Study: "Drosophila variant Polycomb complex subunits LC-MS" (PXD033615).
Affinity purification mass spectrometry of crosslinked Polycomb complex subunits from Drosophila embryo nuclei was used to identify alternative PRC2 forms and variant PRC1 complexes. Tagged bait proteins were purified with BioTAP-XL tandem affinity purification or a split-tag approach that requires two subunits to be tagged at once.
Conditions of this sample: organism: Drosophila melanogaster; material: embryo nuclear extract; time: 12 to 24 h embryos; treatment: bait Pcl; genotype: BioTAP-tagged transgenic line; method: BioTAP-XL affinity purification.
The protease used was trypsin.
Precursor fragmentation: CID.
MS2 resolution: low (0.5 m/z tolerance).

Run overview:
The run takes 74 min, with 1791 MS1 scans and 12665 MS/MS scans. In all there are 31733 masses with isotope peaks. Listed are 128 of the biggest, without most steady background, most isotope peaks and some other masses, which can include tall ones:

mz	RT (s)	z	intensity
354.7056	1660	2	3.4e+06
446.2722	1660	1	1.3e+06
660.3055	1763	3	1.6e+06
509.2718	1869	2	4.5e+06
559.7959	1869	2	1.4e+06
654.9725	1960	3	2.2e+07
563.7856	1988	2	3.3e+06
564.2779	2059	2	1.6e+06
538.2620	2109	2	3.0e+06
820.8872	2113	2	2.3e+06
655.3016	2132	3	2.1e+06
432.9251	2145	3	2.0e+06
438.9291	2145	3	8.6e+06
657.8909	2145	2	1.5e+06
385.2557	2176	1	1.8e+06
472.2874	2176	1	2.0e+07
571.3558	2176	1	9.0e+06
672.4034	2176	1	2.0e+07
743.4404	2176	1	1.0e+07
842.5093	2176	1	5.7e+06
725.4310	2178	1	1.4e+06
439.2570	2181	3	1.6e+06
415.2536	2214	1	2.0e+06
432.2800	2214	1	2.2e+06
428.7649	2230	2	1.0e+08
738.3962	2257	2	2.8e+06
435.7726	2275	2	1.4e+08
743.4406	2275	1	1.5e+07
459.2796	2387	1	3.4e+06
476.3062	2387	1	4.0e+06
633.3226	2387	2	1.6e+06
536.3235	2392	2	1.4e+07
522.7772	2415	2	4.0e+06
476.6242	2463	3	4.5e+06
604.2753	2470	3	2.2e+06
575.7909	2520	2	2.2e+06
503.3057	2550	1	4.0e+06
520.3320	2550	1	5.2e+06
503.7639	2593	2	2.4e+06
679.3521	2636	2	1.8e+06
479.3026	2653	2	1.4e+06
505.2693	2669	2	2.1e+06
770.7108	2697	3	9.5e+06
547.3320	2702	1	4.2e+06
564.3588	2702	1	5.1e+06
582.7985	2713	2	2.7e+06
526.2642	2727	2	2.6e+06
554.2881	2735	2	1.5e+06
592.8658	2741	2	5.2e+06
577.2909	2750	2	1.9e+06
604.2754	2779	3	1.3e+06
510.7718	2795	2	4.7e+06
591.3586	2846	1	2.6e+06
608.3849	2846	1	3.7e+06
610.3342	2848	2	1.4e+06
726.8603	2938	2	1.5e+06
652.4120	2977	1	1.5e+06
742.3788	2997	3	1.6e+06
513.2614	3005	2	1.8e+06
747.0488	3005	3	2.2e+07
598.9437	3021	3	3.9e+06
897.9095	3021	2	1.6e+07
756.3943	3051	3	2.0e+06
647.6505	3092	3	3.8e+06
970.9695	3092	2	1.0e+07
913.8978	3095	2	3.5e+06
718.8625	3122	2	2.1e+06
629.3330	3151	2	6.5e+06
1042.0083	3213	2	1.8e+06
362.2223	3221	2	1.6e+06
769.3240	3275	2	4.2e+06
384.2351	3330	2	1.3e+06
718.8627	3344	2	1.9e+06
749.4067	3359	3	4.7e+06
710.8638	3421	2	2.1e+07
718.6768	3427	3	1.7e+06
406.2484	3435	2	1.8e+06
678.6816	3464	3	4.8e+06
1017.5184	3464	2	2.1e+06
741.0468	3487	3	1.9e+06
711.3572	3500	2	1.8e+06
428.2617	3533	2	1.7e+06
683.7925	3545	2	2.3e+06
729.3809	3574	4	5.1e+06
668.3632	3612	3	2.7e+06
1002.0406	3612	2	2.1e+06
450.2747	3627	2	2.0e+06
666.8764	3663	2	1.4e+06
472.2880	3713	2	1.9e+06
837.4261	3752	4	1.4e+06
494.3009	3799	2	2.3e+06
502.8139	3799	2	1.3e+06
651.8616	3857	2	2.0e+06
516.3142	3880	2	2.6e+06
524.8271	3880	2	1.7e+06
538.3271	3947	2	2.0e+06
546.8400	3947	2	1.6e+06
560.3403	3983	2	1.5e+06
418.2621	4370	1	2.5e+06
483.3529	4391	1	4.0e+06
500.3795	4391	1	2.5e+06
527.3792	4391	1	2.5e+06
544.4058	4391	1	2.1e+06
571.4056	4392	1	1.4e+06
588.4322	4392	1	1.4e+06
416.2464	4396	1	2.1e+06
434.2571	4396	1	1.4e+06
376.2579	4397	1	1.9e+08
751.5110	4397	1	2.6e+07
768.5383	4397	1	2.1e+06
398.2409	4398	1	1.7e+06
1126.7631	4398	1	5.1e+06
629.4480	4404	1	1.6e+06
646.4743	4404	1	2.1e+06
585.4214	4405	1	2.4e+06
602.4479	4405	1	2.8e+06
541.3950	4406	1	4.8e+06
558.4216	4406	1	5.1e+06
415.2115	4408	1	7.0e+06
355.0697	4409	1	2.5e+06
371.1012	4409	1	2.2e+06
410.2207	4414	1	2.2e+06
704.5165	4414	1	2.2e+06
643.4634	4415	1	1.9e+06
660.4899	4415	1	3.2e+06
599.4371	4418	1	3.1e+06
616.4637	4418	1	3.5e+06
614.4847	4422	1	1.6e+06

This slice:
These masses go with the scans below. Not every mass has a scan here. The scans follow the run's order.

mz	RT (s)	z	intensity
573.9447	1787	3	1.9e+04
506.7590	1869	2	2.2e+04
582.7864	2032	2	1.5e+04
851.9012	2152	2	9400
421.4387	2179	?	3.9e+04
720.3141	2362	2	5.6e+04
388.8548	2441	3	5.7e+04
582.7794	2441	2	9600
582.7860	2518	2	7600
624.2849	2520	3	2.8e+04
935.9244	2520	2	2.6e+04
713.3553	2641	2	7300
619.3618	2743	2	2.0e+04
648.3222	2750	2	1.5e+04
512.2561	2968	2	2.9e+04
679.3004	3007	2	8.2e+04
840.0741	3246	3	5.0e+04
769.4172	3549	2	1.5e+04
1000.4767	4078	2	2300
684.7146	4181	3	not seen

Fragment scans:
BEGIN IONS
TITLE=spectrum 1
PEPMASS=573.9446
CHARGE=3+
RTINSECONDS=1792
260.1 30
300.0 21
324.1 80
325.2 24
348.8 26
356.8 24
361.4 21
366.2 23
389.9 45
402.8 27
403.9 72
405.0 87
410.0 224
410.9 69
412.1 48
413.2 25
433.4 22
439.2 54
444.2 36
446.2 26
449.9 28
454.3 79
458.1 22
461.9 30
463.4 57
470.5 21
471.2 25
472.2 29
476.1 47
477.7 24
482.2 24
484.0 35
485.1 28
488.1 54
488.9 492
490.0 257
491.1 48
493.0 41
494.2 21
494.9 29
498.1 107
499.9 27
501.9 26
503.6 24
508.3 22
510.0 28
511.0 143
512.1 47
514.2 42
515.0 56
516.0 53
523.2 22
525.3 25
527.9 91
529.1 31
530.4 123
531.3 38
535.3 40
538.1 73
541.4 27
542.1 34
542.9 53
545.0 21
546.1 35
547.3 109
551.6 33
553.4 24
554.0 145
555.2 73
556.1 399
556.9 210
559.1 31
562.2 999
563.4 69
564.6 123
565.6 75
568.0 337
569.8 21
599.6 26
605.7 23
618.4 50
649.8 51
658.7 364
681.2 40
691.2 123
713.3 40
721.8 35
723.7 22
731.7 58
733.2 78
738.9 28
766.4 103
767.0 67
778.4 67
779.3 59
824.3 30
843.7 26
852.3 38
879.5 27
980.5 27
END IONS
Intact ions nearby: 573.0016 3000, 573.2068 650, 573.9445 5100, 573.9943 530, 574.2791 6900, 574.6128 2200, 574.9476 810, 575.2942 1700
Identified fragments:
m/z 658.7: y13²⁺
m/z 568.0: p-H2O³⁺
m/z 691.2: y7
m/z 547.3: y5
m/z 405.0: b3
m/z 260.1: y2
Possible identities:
1. QEFPTHTTSGSGTELK | almost certain, 99%

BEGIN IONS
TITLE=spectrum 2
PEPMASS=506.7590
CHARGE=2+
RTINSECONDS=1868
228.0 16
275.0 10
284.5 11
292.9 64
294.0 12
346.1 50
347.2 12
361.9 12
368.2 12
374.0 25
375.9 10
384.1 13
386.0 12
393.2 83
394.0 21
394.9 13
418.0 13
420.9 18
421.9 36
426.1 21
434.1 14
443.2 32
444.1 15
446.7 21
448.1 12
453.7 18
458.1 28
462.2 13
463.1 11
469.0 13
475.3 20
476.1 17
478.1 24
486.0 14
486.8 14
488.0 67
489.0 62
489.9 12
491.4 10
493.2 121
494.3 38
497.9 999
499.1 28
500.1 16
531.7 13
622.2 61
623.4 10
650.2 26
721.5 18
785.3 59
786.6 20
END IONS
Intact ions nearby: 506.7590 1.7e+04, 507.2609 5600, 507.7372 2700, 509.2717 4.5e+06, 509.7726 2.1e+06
Identified fragments:
m/z 497.9: p-H2O²⁺
m/z 493.2: y4
m/z 393.2: y6²⁺
m/z 622.2: y5
m/z 785.3: y6
m/z 346.1: y3
m/z 494.3: y4 iso1
m/z 650.2: b5-NH3
m/z 374.0: b3-NH3
Possible identities:
1. QVYEFAQK | almost certain, 99%

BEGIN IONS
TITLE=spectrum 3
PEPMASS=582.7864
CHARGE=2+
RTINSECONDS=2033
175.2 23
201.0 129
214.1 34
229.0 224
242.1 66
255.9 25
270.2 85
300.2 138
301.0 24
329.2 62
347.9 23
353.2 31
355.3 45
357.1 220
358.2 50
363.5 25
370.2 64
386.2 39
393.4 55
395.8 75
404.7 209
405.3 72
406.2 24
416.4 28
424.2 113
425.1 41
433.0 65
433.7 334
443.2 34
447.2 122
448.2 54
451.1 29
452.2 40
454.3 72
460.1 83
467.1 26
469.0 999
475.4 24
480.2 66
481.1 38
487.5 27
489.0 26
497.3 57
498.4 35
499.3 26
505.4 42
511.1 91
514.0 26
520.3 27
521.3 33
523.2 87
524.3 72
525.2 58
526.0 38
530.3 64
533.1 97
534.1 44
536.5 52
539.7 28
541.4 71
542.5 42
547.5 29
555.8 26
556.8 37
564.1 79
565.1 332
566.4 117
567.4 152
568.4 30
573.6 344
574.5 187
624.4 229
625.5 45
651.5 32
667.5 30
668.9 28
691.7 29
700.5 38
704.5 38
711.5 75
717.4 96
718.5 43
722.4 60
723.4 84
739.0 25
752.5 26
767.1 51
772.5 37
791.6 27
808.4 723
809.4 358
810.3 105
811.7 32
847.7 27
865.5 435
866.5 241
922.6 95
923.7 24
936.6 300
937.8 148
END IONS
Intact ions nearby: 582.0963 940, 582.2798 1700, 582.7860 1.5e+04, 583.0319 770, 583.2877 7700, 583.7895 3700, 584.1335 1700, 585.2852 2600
Identified fragments:
m/z 469.0: y10²⁺
m/z 808.4: y8
m/z 865.5: y9
m/z 809.4: y8 iso1
m/z 573.6: p-H2O²⁺
m/z 433.7: y9²⁺
m/z 936.6: y10
m/z 866.5: y9 iso1
m/z 624.4: y6
m/z 229.0: b2
m/z 357.1: b4
m/z 404.7: y8²⁺
m/z 567.4: y5
m/z 937.8: y10 iso1
m/z 300.2: b3
m/z 523.2: b6-H2O
m/z 454.3: b5
m/z 480.2: y4
m/z 329.2: a4
m/z 393.4: y3
m/z 358.2: b4 iso1
m/z 625.5: y6 iso1
m/z 568.4: y5 iso1
m/z 175.2: y1
Possible identities:
1. DLAGPSGSSFAR | almost certain, 99%

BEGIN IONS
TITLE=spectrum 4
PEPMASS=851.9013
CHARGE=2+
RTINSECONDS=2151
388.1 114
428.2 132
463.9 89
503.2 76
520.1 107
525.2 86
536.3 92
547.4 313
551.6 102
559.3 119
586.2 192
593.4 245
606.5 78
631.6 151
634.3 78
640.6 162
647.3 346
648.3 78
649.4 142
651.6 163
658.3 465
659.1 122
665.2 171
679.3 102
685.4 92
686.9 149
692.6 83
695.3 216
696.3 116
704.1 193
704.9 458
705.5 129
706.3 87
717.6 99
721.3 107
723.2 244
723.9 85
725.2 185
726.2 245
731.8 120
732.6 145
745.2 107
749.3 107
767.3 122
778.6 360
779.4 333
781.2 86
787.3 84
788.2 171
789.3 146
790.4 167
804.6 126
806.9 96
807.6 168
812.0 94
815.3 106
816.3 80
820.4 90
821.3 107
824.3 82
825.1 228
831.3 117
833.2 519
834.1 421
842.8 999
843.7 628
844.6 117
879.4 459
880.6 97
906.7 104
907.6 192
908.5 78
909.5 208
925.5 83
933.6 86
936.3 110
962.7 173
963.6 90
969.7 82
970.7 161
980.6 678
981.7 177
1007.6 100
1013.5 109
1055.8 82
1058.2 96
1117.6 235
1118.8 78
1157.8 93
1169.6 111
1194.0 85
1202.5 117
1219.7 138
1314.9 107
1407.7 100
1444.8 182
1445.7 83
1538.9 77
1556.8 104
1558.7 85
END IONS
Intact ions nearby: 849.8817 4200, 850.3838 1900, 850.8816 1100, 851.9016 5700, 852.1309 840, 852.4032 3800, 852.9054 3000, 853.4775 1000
Identified fragments:
m/z 842.8: p-H2O²⁺
m/z 980.6: y10
m/z 658.3: y13²⁺ or b13²⁺
m/z 879.4: y9
m/z 778.6: y8
m/z 547.4: y5
m/z 723.2: b6 or y14-H2O²⁺
m/z 1117.6: y11
m/z 695.3: a6
m/z 586.2: b5
m/z 981.7: y10 iso1
m/z 559.3: y11²⁺
m/z 388.1: b3
m/z 1556.8: b15
m/z 880.6: y9 iso1
m/z 925.5: b8
m/z 824.3: b7
m/z 634.3: y6
m/z 1118.8: y11 iso1
m/z 1538.9: b15-H2O
Possible identities:
1. (-17.03)-QEFPTHTTSGSGTELK | almost certain, 99%

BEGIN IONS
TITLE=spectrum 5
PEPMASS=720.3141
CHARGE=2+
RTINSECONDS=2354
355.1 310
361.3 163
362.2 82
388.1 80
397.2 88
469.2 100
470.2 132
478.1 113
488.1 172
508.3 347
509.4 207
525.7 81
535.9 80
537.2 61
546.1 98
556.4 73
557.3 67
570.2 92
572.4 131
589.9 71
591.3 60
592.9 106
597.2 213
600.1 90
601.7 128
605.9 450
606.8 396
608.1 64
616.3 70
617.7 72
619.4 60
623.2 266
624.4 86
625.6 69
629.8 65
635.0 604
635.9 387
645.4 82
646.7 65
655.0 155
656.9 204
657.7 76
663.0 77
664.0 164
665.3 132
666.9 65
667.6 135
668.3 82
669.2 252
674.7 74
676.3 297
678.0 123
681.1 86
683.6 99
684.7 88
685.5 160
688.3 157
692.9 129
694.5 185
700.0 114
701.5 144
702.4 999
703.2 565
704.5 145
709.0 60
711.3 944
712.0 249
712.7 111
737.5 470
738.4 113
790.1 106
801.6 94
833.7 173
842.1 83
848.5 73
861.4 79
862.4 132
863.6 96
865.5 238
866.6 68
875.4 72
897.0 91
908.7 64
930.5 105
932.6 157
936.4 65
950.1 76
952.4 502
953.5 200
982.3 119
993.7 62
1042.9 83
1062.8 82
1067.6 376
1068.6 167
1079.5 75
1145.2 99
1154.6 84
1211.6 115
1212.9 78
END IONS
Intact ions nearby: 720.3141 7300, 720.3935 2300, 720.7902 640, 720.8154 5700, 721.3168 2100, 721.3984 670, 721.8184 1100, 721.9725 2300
Identified fragments:
m/z 711.3: p-H2O²⁺
m/z 952.4: y7
m/z 737.5: y5
m/z 1067.6: y8
m/z 508.3: y3
m/z 355.1: b4-H2O
m/z 623.2: y4
m/z 865.5: y6
m/z 953.5: y7 iso1
m/z 488.1: b5
m/z 1068.6: y8 iso1
m/z 664.0: y11²⁺
m/z 361.3: y2
m/z 932.6: b9
m/z 470.2: b5-H2O
m/z 1211.6: y10
m/z 738.4: y5 iso1
m/z 1154.6: y9
m/z 1079.5: b10
m/z 848.5: y6-NH3
m/z 866.6: y6 iso1
Possible identities:
1. LDGSDSQNDFWR | almost certain, 99%

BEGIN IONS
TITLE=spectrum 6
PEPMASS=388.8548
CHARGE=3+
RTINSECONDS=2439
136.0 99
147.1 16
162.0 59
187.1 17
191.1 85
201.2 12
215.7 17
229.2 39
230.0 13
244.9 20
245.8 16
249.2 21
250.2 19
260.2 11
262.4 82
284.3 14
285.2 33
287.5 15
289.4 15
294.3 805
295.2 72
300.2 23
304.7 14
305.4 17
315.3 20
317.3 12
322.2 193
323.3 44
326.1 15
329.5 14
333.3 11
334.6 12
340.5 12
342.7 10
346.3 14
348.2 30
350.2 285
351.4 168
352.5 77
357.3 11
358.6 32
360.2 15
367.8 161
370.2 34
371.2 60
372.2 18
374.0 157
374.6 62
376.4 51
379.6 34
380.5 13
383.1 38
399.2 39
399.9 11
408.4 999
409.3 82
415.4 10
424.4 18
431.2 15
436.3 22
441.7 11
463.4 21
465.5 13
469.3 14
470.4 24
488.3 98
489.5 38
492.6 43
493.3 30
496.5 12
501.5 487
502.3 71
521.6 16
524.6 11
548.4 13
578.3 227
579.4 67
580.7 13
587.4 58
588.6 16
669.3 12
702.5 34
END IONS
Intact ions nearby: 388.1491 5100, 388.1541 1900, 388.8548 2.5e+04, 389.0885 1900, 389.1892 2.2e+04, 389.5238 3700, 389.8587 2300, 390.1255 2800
Identified fragments:
m/z 408.4: y7²⁺
m/z 294.3: y5²⁺
m/z 501.5: y8²⁺
m/z 350.2: b2
m/z 578.3: b4
m/z 322.2: a2
m/z 367.8: b6²⁺
m/z 136.0: Imm-Y
m/z 488.3: y4
m/z 579.4: b4 iso1
m/z 587.4: y5
m/z 489.5: y4 iso1
m/z 702.5: y6
m/z 463.4: b3
m/z 588.6: y5 iso1
Possible identities:
1. YWLDVGM(+15.99)HK | almost certain, 98%

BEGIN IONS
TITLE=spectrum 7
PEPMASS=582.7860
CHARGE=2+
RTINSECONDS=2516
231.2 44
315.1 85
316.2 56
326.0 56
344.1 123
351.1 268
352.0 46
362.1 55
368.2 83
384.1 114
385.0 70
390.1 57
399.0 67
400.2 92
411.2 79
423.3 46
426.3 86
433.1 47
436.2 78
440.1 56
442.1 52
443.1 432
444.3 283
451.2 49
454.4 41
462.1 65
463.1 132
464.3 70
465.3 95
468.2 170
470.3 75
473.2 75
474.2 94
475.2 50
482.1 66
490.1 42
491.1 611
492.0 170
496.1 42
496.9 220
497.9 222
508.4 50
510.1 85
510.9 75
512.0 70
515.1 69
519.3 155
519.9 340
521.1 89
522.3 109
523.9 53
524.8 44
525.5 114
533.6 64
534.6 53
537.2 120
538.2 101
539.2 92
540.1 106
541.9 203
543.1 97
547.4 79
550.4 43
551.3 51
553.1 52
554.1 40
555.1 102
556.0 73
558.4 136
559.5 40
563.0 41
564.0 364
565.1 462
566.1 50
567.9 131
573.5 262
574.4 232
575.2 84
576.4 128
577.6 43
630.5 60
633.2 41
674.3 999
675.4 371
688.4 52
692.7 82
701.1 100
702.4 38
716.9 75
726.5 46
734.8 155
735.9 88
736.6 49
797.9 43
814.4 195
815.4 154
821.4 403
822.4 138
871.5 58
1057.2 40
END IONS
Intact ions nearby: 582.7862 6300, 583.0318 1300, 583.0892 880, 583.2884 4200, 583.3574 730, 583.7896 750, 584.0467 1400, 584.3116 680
Identified fragments:
m/z 674.3: y6
m/z 491.1: b4
m/z 821.4: y7
m/z 675.4: y6 iso1
m/z 351.1: y3
m/z 814.4: b7
m/z 492.0: b4 iso1
m/z 822.4: y7 iso1
m/z 463.1: a4
m/z 344.1: b3
m/z 871.5: b8
m/z 326.0: b3-H2O
m/z 352.0: y3 iso1
m/z 231.2: b2
Possible identities:
1. DDIM(+15.99)PLLGM(+15.99)K | almost certain, 99%

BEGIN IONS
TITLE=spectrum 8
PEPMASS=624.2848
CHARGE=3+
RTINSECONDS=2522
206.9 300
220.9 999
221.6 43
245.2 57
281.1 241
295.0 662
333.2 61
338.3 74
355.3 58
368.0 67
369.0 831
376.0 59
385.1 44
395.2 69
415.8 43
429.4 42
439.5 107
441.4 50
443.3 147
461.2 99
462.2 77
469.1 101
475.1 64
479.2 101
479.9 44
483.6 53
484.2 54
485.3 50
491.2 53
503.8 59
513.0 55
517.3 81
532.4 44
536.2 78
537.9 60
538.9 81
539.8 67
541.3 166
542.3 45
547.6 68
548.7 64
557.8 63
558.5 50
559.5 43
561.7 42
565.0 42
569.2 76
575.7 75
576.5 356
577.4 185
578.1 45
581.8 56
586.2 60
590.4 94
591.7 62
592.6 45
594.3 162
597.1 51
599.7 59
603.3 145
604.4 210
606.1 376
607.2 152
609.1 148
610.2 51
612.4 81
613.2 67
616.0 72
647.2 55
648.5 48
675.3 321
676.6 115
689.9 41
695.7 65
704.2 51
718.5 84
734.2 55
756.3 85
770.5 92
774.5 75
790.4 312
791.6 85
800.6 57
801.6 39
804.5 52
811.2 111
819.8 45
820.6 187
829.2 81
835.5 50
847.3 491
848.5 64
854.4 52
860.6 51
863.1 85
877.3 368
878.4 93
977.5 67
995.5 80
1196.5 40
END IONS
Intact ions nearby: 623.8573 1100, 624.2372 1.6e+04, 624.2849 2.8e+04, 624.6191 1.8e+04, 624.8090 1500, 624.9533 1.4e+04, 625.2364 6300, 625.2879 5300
Identified fragments:
m/z 847.3: b7
m/z 877.3: y8
m/z 675.3: y6
m/z 790.4: y7
m/z 541.3: b9²⁺
m/z 603.3: b5
m/z 439.5: y8²⁺
m/z 878.4: y8 iso1
m/z 756.3: y13-NH3²⁺ or y13-H2O²⁺
m/z 863.1: b15²⁺
m/z 791.6: y7 iso1
m/z 718.5: b6
m/z 829.2: y14²⁺
m/z 848.5: b7 iso1
m/z 333.2: y3
m/z 1196.5: b10
Possible identities:
1. TIQM(+15.99)IDEFSDVNEGEK | almost certain, 99%

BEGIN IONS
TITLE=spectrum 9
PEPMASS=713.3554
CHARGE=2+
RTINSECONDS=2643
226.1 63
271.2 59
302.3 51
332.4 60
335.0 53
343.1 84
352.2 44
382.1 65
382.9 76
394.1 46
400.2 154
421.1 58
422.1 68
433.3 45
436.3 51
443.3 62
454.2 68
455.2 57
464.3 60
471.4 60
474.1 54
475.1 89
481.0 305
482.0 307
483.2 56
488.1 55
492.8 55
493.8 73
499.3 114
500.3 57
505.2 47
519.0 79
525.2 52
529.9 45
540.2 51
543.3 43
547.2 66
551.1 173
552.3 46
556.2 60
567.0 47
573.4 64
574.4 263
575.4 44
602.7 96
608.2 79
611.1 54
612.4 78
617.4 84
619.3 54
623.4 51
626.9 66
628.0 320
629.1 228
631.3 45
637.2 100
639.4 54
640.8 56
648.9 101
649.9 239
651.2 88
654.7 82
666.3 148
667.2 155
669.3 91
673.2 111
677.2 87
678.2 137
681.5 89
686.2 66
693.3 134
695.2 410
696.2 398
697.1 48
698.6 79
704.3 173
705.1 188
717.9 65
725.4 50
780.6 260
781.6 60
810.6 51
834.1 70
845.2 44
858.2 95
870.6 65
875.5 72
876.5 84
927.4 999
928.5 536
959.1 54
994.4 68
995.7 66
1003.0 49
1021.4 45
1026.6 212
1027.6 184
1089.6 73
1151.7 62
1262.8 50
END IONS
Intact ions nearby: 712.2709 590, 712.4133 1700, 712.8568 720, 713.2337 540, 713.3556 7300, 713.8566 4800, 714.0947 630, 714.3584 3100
Identified fragments:
m/z 927.4: y7
m/z 928.5: y7 iso1
m/z 780.6: y6
m/z 1026.6: y8
m/z 551.1: y4
m/z 704.3: p-H2O²⁺
m/z 400.2: b4
m/z 666.3: y5
m/z 499.3: b5
m/z 858.2: b8-NH3
m/z 875.5: b8
m/z 382.1: b4-H2O
m/z 1151.7: b10
m/z 471.4: a5
m/z 781.6: y6 iso1
m/z 271.2: b3
m/z 1021.4: b9-NH3
Possible identities:
1. VGNEVFNDYLQK | almost certain, 99%

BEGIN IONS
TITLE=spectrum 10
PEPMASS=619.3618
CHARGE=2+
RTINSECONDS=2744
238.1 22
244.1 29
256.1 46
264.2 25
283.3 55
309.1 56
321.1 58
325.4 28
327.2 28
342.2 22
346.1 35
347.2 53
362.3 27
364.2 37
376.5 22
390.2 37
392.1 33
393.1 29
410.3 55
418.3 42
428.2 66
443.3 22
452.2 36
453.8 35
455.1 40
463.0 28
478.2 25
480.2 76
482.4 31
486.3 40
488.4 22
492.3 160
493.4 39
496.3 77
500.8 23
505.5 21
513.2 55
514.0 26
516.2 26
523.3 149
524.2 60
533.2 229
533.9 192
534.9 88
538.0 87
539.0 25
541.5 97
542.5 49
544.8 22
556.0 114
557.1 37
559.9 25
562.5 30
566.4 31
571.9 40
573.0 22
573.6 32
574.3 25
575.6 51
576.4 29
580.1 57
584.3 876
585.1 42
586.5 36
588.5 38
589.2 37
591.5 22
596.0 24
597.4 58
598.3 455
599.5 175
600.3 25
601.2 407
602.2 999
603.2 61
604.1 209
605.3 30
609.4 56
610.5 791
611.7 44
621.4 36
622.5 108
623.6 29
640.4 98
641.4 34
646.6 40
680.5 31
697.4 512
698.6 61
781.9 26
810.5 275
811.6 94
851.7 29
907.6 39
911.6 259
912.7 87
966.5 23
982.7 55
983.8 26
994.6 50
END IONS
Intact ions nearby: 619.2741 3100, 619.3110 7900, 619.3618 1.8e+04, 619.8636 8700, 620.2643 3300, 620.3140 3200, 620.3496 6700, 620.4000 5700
Identified fragments:
m/z 610.5: p-H2O²⁺
m/z 697.4: y7
m/z 598.3: y6
m/z 810.5: y8
m/z 911.6: y9
m/z 599.5: y6 iso1
m/z 492.3: y10²⁺
m/z 523.3: b6-H2O
m/z 622.5: b7-H2O
m/z 640.4: b7
m/z 811.6: y8 iso1
m/z 912.7: y9 iso1
m/z 428.2: b5
m/z 524.2: b6-H2O iso1
m/z 309.1: b4-H2O
m/z 994.6: b11
m/z 256.1: b3
m/z 641.4: b7 iso1
m/z 623.6: b7-H2O iso1
m/z 244.1: y2
m/z 327.2: b4
m/z 238.1: b3-H2O
Possible identities:
1. GPTATLVPIGSPK | almost certain, 99%

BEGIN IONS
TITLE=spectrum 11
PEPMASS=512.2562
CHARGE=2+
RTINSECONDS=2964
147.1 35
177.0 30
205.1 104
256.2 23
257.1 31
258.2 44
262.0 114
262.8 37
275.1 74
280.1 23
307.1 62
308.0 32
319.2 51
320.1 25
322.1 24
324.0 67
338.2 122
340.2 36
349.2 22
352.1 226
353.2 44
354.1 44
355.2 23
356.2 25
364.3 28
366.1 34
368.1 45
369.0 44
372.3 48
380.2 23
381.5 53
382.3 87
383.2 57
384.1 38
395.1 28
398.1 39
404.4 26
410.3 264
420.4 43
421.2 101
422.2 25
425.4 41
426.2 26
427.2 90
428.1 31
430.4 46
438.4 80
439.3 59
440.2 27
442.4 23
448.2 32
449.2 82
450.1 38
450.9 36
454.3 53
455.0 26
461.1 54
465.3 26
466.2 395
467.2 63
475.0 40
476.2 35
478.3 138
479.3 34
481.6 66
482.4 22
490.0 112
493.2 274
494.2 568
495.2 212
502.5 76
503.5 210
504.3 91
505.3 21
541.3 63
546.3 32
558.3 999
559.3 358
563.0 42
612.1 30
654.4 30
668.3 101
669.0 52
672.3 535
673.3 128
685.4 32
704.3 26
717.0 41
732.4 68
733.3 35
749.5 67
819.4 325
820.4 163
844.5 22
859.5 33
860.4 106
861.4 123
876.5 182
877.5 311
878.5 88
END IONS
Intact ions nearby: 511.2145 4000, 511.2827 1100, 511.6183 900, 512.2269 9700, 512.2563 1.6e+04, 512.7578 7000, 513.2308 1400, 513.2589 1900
Identified fragments:
m/z 558.3: y4
m/z 672.3: y5
m/z 466.2: b4
m/z 559.3: y4 iso1
m/z 819.4: y6
m/z 877.5: b7
m/z 410.3: y6²⁺
m/z 352.1: b3
m/z 503.5: p-H2O²⁺
m/z 876.5: y7
m/z 820.4: y6 iso1
m/z 673.3: y5 iso1
m/z 860.4: b7-NH3
m/z 205.1: b2
m/z 878.5: b7 iso1
m/z 449.2: b4-NH3
m/z 275.1: y2
m/z 732.4: b6-NH3
m/z 467.2: b4 iso1
m/z 541.3: y4-NH3
m/z 461.1: y3
m/z 258.2: y2-NH3
m/z 353.2: b3 iso1
m/z 147.1: y1
m/z 733.3: b6-NH3 iso1
m/z 546.3: b5-NH3
m/z 448.2: b4-H2O
m/z 257.1: y2-H2O
Possible identities:
1. FGFNPWQK | almost certain, 99%

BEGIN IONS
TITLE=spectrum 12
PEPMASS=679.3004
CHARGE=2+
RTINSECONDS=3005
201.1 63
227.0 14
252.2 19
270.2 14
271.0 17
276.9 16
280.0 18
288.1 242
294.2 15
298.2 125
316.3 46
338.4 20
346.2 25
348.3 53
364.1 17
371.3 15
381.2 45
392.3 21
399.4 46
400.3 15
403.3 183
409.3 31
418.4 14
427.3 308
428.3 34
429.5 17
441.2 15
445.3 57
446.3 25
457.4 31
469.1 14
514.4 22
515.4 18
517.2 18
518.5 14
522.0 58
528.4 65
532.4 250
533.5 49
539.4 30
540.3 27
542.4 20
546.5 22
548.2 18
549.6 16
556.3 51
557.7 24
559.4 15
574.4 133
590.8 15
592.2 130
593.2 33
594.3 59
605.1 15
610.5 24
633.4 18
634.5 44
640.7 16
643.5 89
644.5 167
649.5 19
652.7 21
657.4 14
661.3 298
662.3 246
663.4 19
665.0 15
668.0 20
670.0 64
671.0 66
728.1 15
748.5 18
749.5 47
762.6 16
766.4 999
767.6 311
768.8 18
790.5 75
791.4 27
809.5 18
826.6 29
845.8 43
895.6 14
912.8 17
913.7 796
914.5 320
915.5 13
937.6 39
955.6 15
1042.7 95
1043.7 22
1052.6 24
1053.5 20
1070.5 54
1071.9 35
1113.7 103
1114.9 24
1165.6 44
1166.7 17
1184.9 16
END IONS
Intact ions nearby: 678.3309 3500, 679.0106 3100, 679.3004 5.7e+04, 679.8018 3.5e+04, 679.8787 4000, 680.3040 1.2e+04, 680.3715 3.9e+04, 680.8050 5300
Identified fragments:
m/z 766.4: y6
m/z 913.7: y7
m/z 767.6: y6 iso1
m/z 427.3: b4-H2O
m/z 661.3: b6-H2O
m/z 532.4: y4
m/z 288.1: y2 or a3
m/z 403.3: y3
m/z 574.4: b5-H2O
m/z 592.2: b5
m/z 298.2: b3-H2O
m/z 1113.7: y9
m/z 1042.7: y8
m/z 522.0: y8²⁺
m/z 445.3: b4
m/z 1070.5: b9
m/z 533.5: y4 iso1
m/z 749.5: y6-NH3
m/z 316.3: b3
m/z 1165.6: b10-H2O
m/z 937.6: b8-H2O
m/z 428.3: b4-H2O iso1
m/z 593.2: b5 iso1
m/z 457.4: y7²⁺
m/z 826.6: b7
m/z 1114.9: y9 iso1
m/z 1052.6: b9-H2O
m/z 514.4: y4-H2O
m/z 1043.7: y8 iso1
m/z 1053.5: b9-H2O iso1
m/z 1166.7: b10-H2O iso1
Possible identities:
1. EDAEFSFEDLR | almost certain, 99%

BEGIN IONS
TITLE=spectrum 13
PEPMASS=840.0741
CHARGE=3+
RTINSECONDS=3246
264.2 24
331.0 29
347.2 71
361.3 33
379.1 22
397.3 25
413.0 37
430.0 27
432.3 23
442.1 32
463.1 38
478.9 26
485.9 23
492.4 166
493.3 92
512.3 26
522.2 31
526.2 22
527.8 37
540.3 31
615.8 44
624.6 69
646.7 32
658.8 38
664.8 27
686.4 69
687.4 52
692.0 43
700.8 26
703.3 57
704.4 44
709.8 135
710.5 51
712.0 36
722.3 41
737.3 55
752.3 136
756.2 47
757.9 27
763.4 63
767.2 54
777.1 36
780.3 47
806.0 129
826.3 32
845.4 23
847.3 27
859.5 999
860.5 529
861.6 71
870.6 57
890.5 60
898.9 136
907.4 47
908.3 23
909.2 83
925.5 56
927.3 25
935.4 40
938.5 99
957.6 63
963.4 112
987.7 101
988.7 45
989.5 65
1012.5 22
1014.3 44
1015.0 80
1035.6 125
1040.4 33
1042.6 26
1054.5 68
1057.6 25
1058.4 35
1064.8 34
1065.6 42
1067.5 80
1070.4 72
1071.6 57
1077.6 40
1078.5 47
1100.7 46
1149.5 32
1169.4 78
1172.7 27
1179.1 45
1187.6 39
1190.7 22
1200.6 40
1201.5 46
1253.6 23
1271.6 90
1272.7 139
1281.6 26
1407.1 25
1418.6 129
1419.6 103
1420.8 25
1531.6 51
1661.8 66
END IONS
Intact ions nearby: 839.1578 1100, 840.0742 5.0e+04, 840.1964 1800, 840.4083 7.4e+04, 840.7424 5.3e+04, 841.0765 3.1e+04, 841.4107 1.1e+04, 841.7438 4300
Identified fragments:
m/z 859.5: y8
m/z 860.5: y8 iso1
m/z 492.4: b5
m/z 898.9: y16²⁺
m/z 709.8: b13²⁺
m/z 806.0: y14²⁺
m/z 1418.6: b13
m/z 963.4: y17²⁺
m/z 1419.6: b13 iso1
m/z 987.7: y9
m/z 1271.6: b12
m/z 347.2: y3
m/z 624.6: y11²⁺
m/z 1071.6: b10
m/z 1531.6: b14
m/z 1100.7: y10
m/z 988.7: y9 iso1
m/z 722.3: b7
m/z 1200.6: b11
m/z 1172.7: y21²⁺
m/z 379.1: b4
Possible identities:
1. SSGFITEGEYEAM(+15.99)LQPLNSTSIK | almost certain, 99%

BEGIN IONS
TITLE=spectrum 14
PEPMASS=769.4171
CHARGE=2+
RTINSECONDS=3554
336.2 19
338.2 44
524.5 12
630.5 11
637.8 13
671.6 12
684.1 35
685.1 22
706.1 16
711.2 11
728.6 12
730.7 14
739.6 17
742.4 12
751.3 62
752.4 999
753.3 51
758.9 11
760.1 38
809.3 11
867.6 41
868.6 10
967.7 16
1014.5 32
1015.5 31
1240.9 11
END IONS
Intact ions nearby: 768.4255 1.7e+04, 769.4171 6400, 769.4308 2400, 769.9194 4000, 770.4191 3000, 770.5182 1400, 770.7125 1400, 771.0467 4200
Identified fragments:
m/z 867.6: y8
m/z 739.6: y6
m/z 728.6: b7
m/z 524.5: b5
m/z 868.6: y8 iso1
Possible identities:
1. APELIFGAINYTTK | highly likely, 90%

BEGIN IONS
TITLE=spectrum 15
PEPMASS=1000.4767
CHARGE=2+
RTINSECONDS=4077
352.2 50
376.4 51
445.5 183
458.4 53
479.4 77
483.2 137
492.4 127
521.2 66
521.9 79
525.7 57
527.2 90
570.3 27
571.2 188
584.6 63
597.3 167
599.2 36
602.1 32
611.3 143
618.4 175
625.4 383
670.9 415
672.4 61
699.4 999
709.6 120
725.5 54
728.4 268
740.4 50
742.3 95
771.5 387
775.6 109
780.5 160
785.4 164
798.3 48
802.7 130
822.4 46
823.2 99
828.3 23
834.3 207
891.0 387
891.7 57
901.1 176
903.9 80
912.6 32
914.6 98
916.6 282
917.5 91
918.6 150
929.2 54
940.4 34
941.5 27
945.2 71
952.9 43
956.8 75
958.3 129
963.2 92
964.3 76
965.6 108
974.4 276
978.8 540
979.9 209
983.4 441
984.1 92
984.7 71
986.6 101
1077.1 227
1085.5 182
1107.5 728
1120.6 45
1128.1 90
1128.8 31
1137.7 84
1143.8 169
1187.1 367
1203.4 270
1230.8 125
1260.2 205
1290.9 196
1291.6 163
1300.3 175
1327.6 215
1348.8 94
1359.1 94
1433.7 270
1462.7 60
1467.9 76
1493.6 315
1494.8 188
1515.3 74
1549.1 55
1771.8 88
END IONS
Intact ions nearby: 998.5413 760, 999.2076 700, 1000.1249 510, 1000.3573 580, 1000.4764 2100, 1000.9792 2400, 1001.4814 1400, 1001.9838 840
Identified fragments: none made
Possible identities: no reliable match

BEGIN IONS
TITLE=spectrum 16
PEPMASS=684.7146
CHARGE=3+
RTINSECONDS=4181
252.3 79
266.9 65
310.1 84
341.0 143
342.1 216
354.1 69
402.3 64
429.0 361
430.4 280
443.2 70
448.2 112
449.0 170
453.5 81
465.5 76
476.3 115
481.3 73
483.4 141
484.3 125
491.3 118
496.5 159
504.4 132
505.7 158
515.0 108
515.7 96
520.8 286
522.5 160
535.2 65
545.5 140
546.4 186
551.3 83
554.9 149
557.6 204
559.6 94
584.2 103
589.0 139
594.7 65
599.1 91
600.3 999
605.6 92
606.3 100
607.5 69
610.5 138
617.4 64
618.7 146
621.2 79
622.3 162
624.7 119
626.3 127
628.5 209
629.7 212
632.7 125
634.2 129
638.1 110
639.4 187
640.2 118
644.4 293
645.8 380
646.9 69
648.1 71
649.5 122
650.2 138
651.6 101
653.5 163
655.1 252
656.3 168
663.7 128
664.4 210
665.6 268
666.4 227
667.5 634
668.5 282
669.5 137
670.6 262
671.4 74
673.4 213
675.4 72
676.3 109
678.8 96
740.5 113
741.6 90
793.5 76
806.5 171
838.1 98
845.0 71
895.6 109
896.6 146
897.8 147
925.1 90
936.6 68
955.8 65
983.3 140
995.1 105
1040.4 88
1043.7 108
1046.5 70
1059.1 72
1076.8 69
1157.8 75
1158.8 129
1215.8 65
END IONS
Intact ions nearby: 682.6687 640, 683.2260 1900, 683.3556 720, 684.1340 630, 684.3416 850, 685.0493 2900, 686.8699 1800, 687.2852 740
Identified fragments:
m/z 667.5: y7-H2O
m/z 668.5: y7-H2O iso1
m/z 522.5: b10²⁺
m/z 496.5: b5
m/z 896.6: b9
m/z 740.5: b7
m/z 895.6: y9
m/z 1043.7: b10
m/z 925.1: b18²⁺
m/z 1157.8: b11
m/z 675.4: b13-H2O²⁺
m/z 845.0: b16-H2O²⁺
m/z 443.2: y5
Possible identities:
1. LPTLAPFVGFNPLQNPAAGK | highly likely, 90%

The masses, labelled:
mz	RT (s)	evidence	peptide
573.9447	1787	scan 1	QEFPTHTTSGSGTELK
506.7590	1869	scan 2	QVYEFAQK
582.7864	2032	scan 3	DLAGPSGSSFAR
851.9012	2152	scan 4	(-17.03)-QEFPTHTTSGSGTELK
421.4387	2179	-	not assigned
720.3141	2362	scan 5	LDGSDSQNDFWR
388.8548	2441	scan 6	YWLDVGM(+15.99)HK
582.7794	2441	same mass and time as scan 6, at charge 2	YWLDVGM(+15.99)HK
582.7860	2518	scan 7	DDIM(+15.99)PLLGM(+15.99)K
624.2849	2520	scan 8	TIQM(+15.99)IDEFSDVNEGEK
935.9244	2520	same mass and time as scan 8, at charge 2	TIQM(+15.99)IDEFSDVNEGEK
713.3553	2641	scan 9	VGNEVFNDYLQK
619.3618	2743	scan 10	GPTATLVPIGSPK
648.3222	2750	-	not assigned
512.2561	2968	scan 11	FGFNPWQK
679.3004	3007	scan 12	EDAEFSFEDLR
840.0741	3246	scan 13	SSGFITEGEYEAM(+15.99)LQPLNSTSIK
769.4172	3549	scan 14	APELIFGAINYTTK
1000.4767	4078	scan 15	not assigned
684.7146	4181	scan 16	LPTLAPFVGFNPLQNPAAGK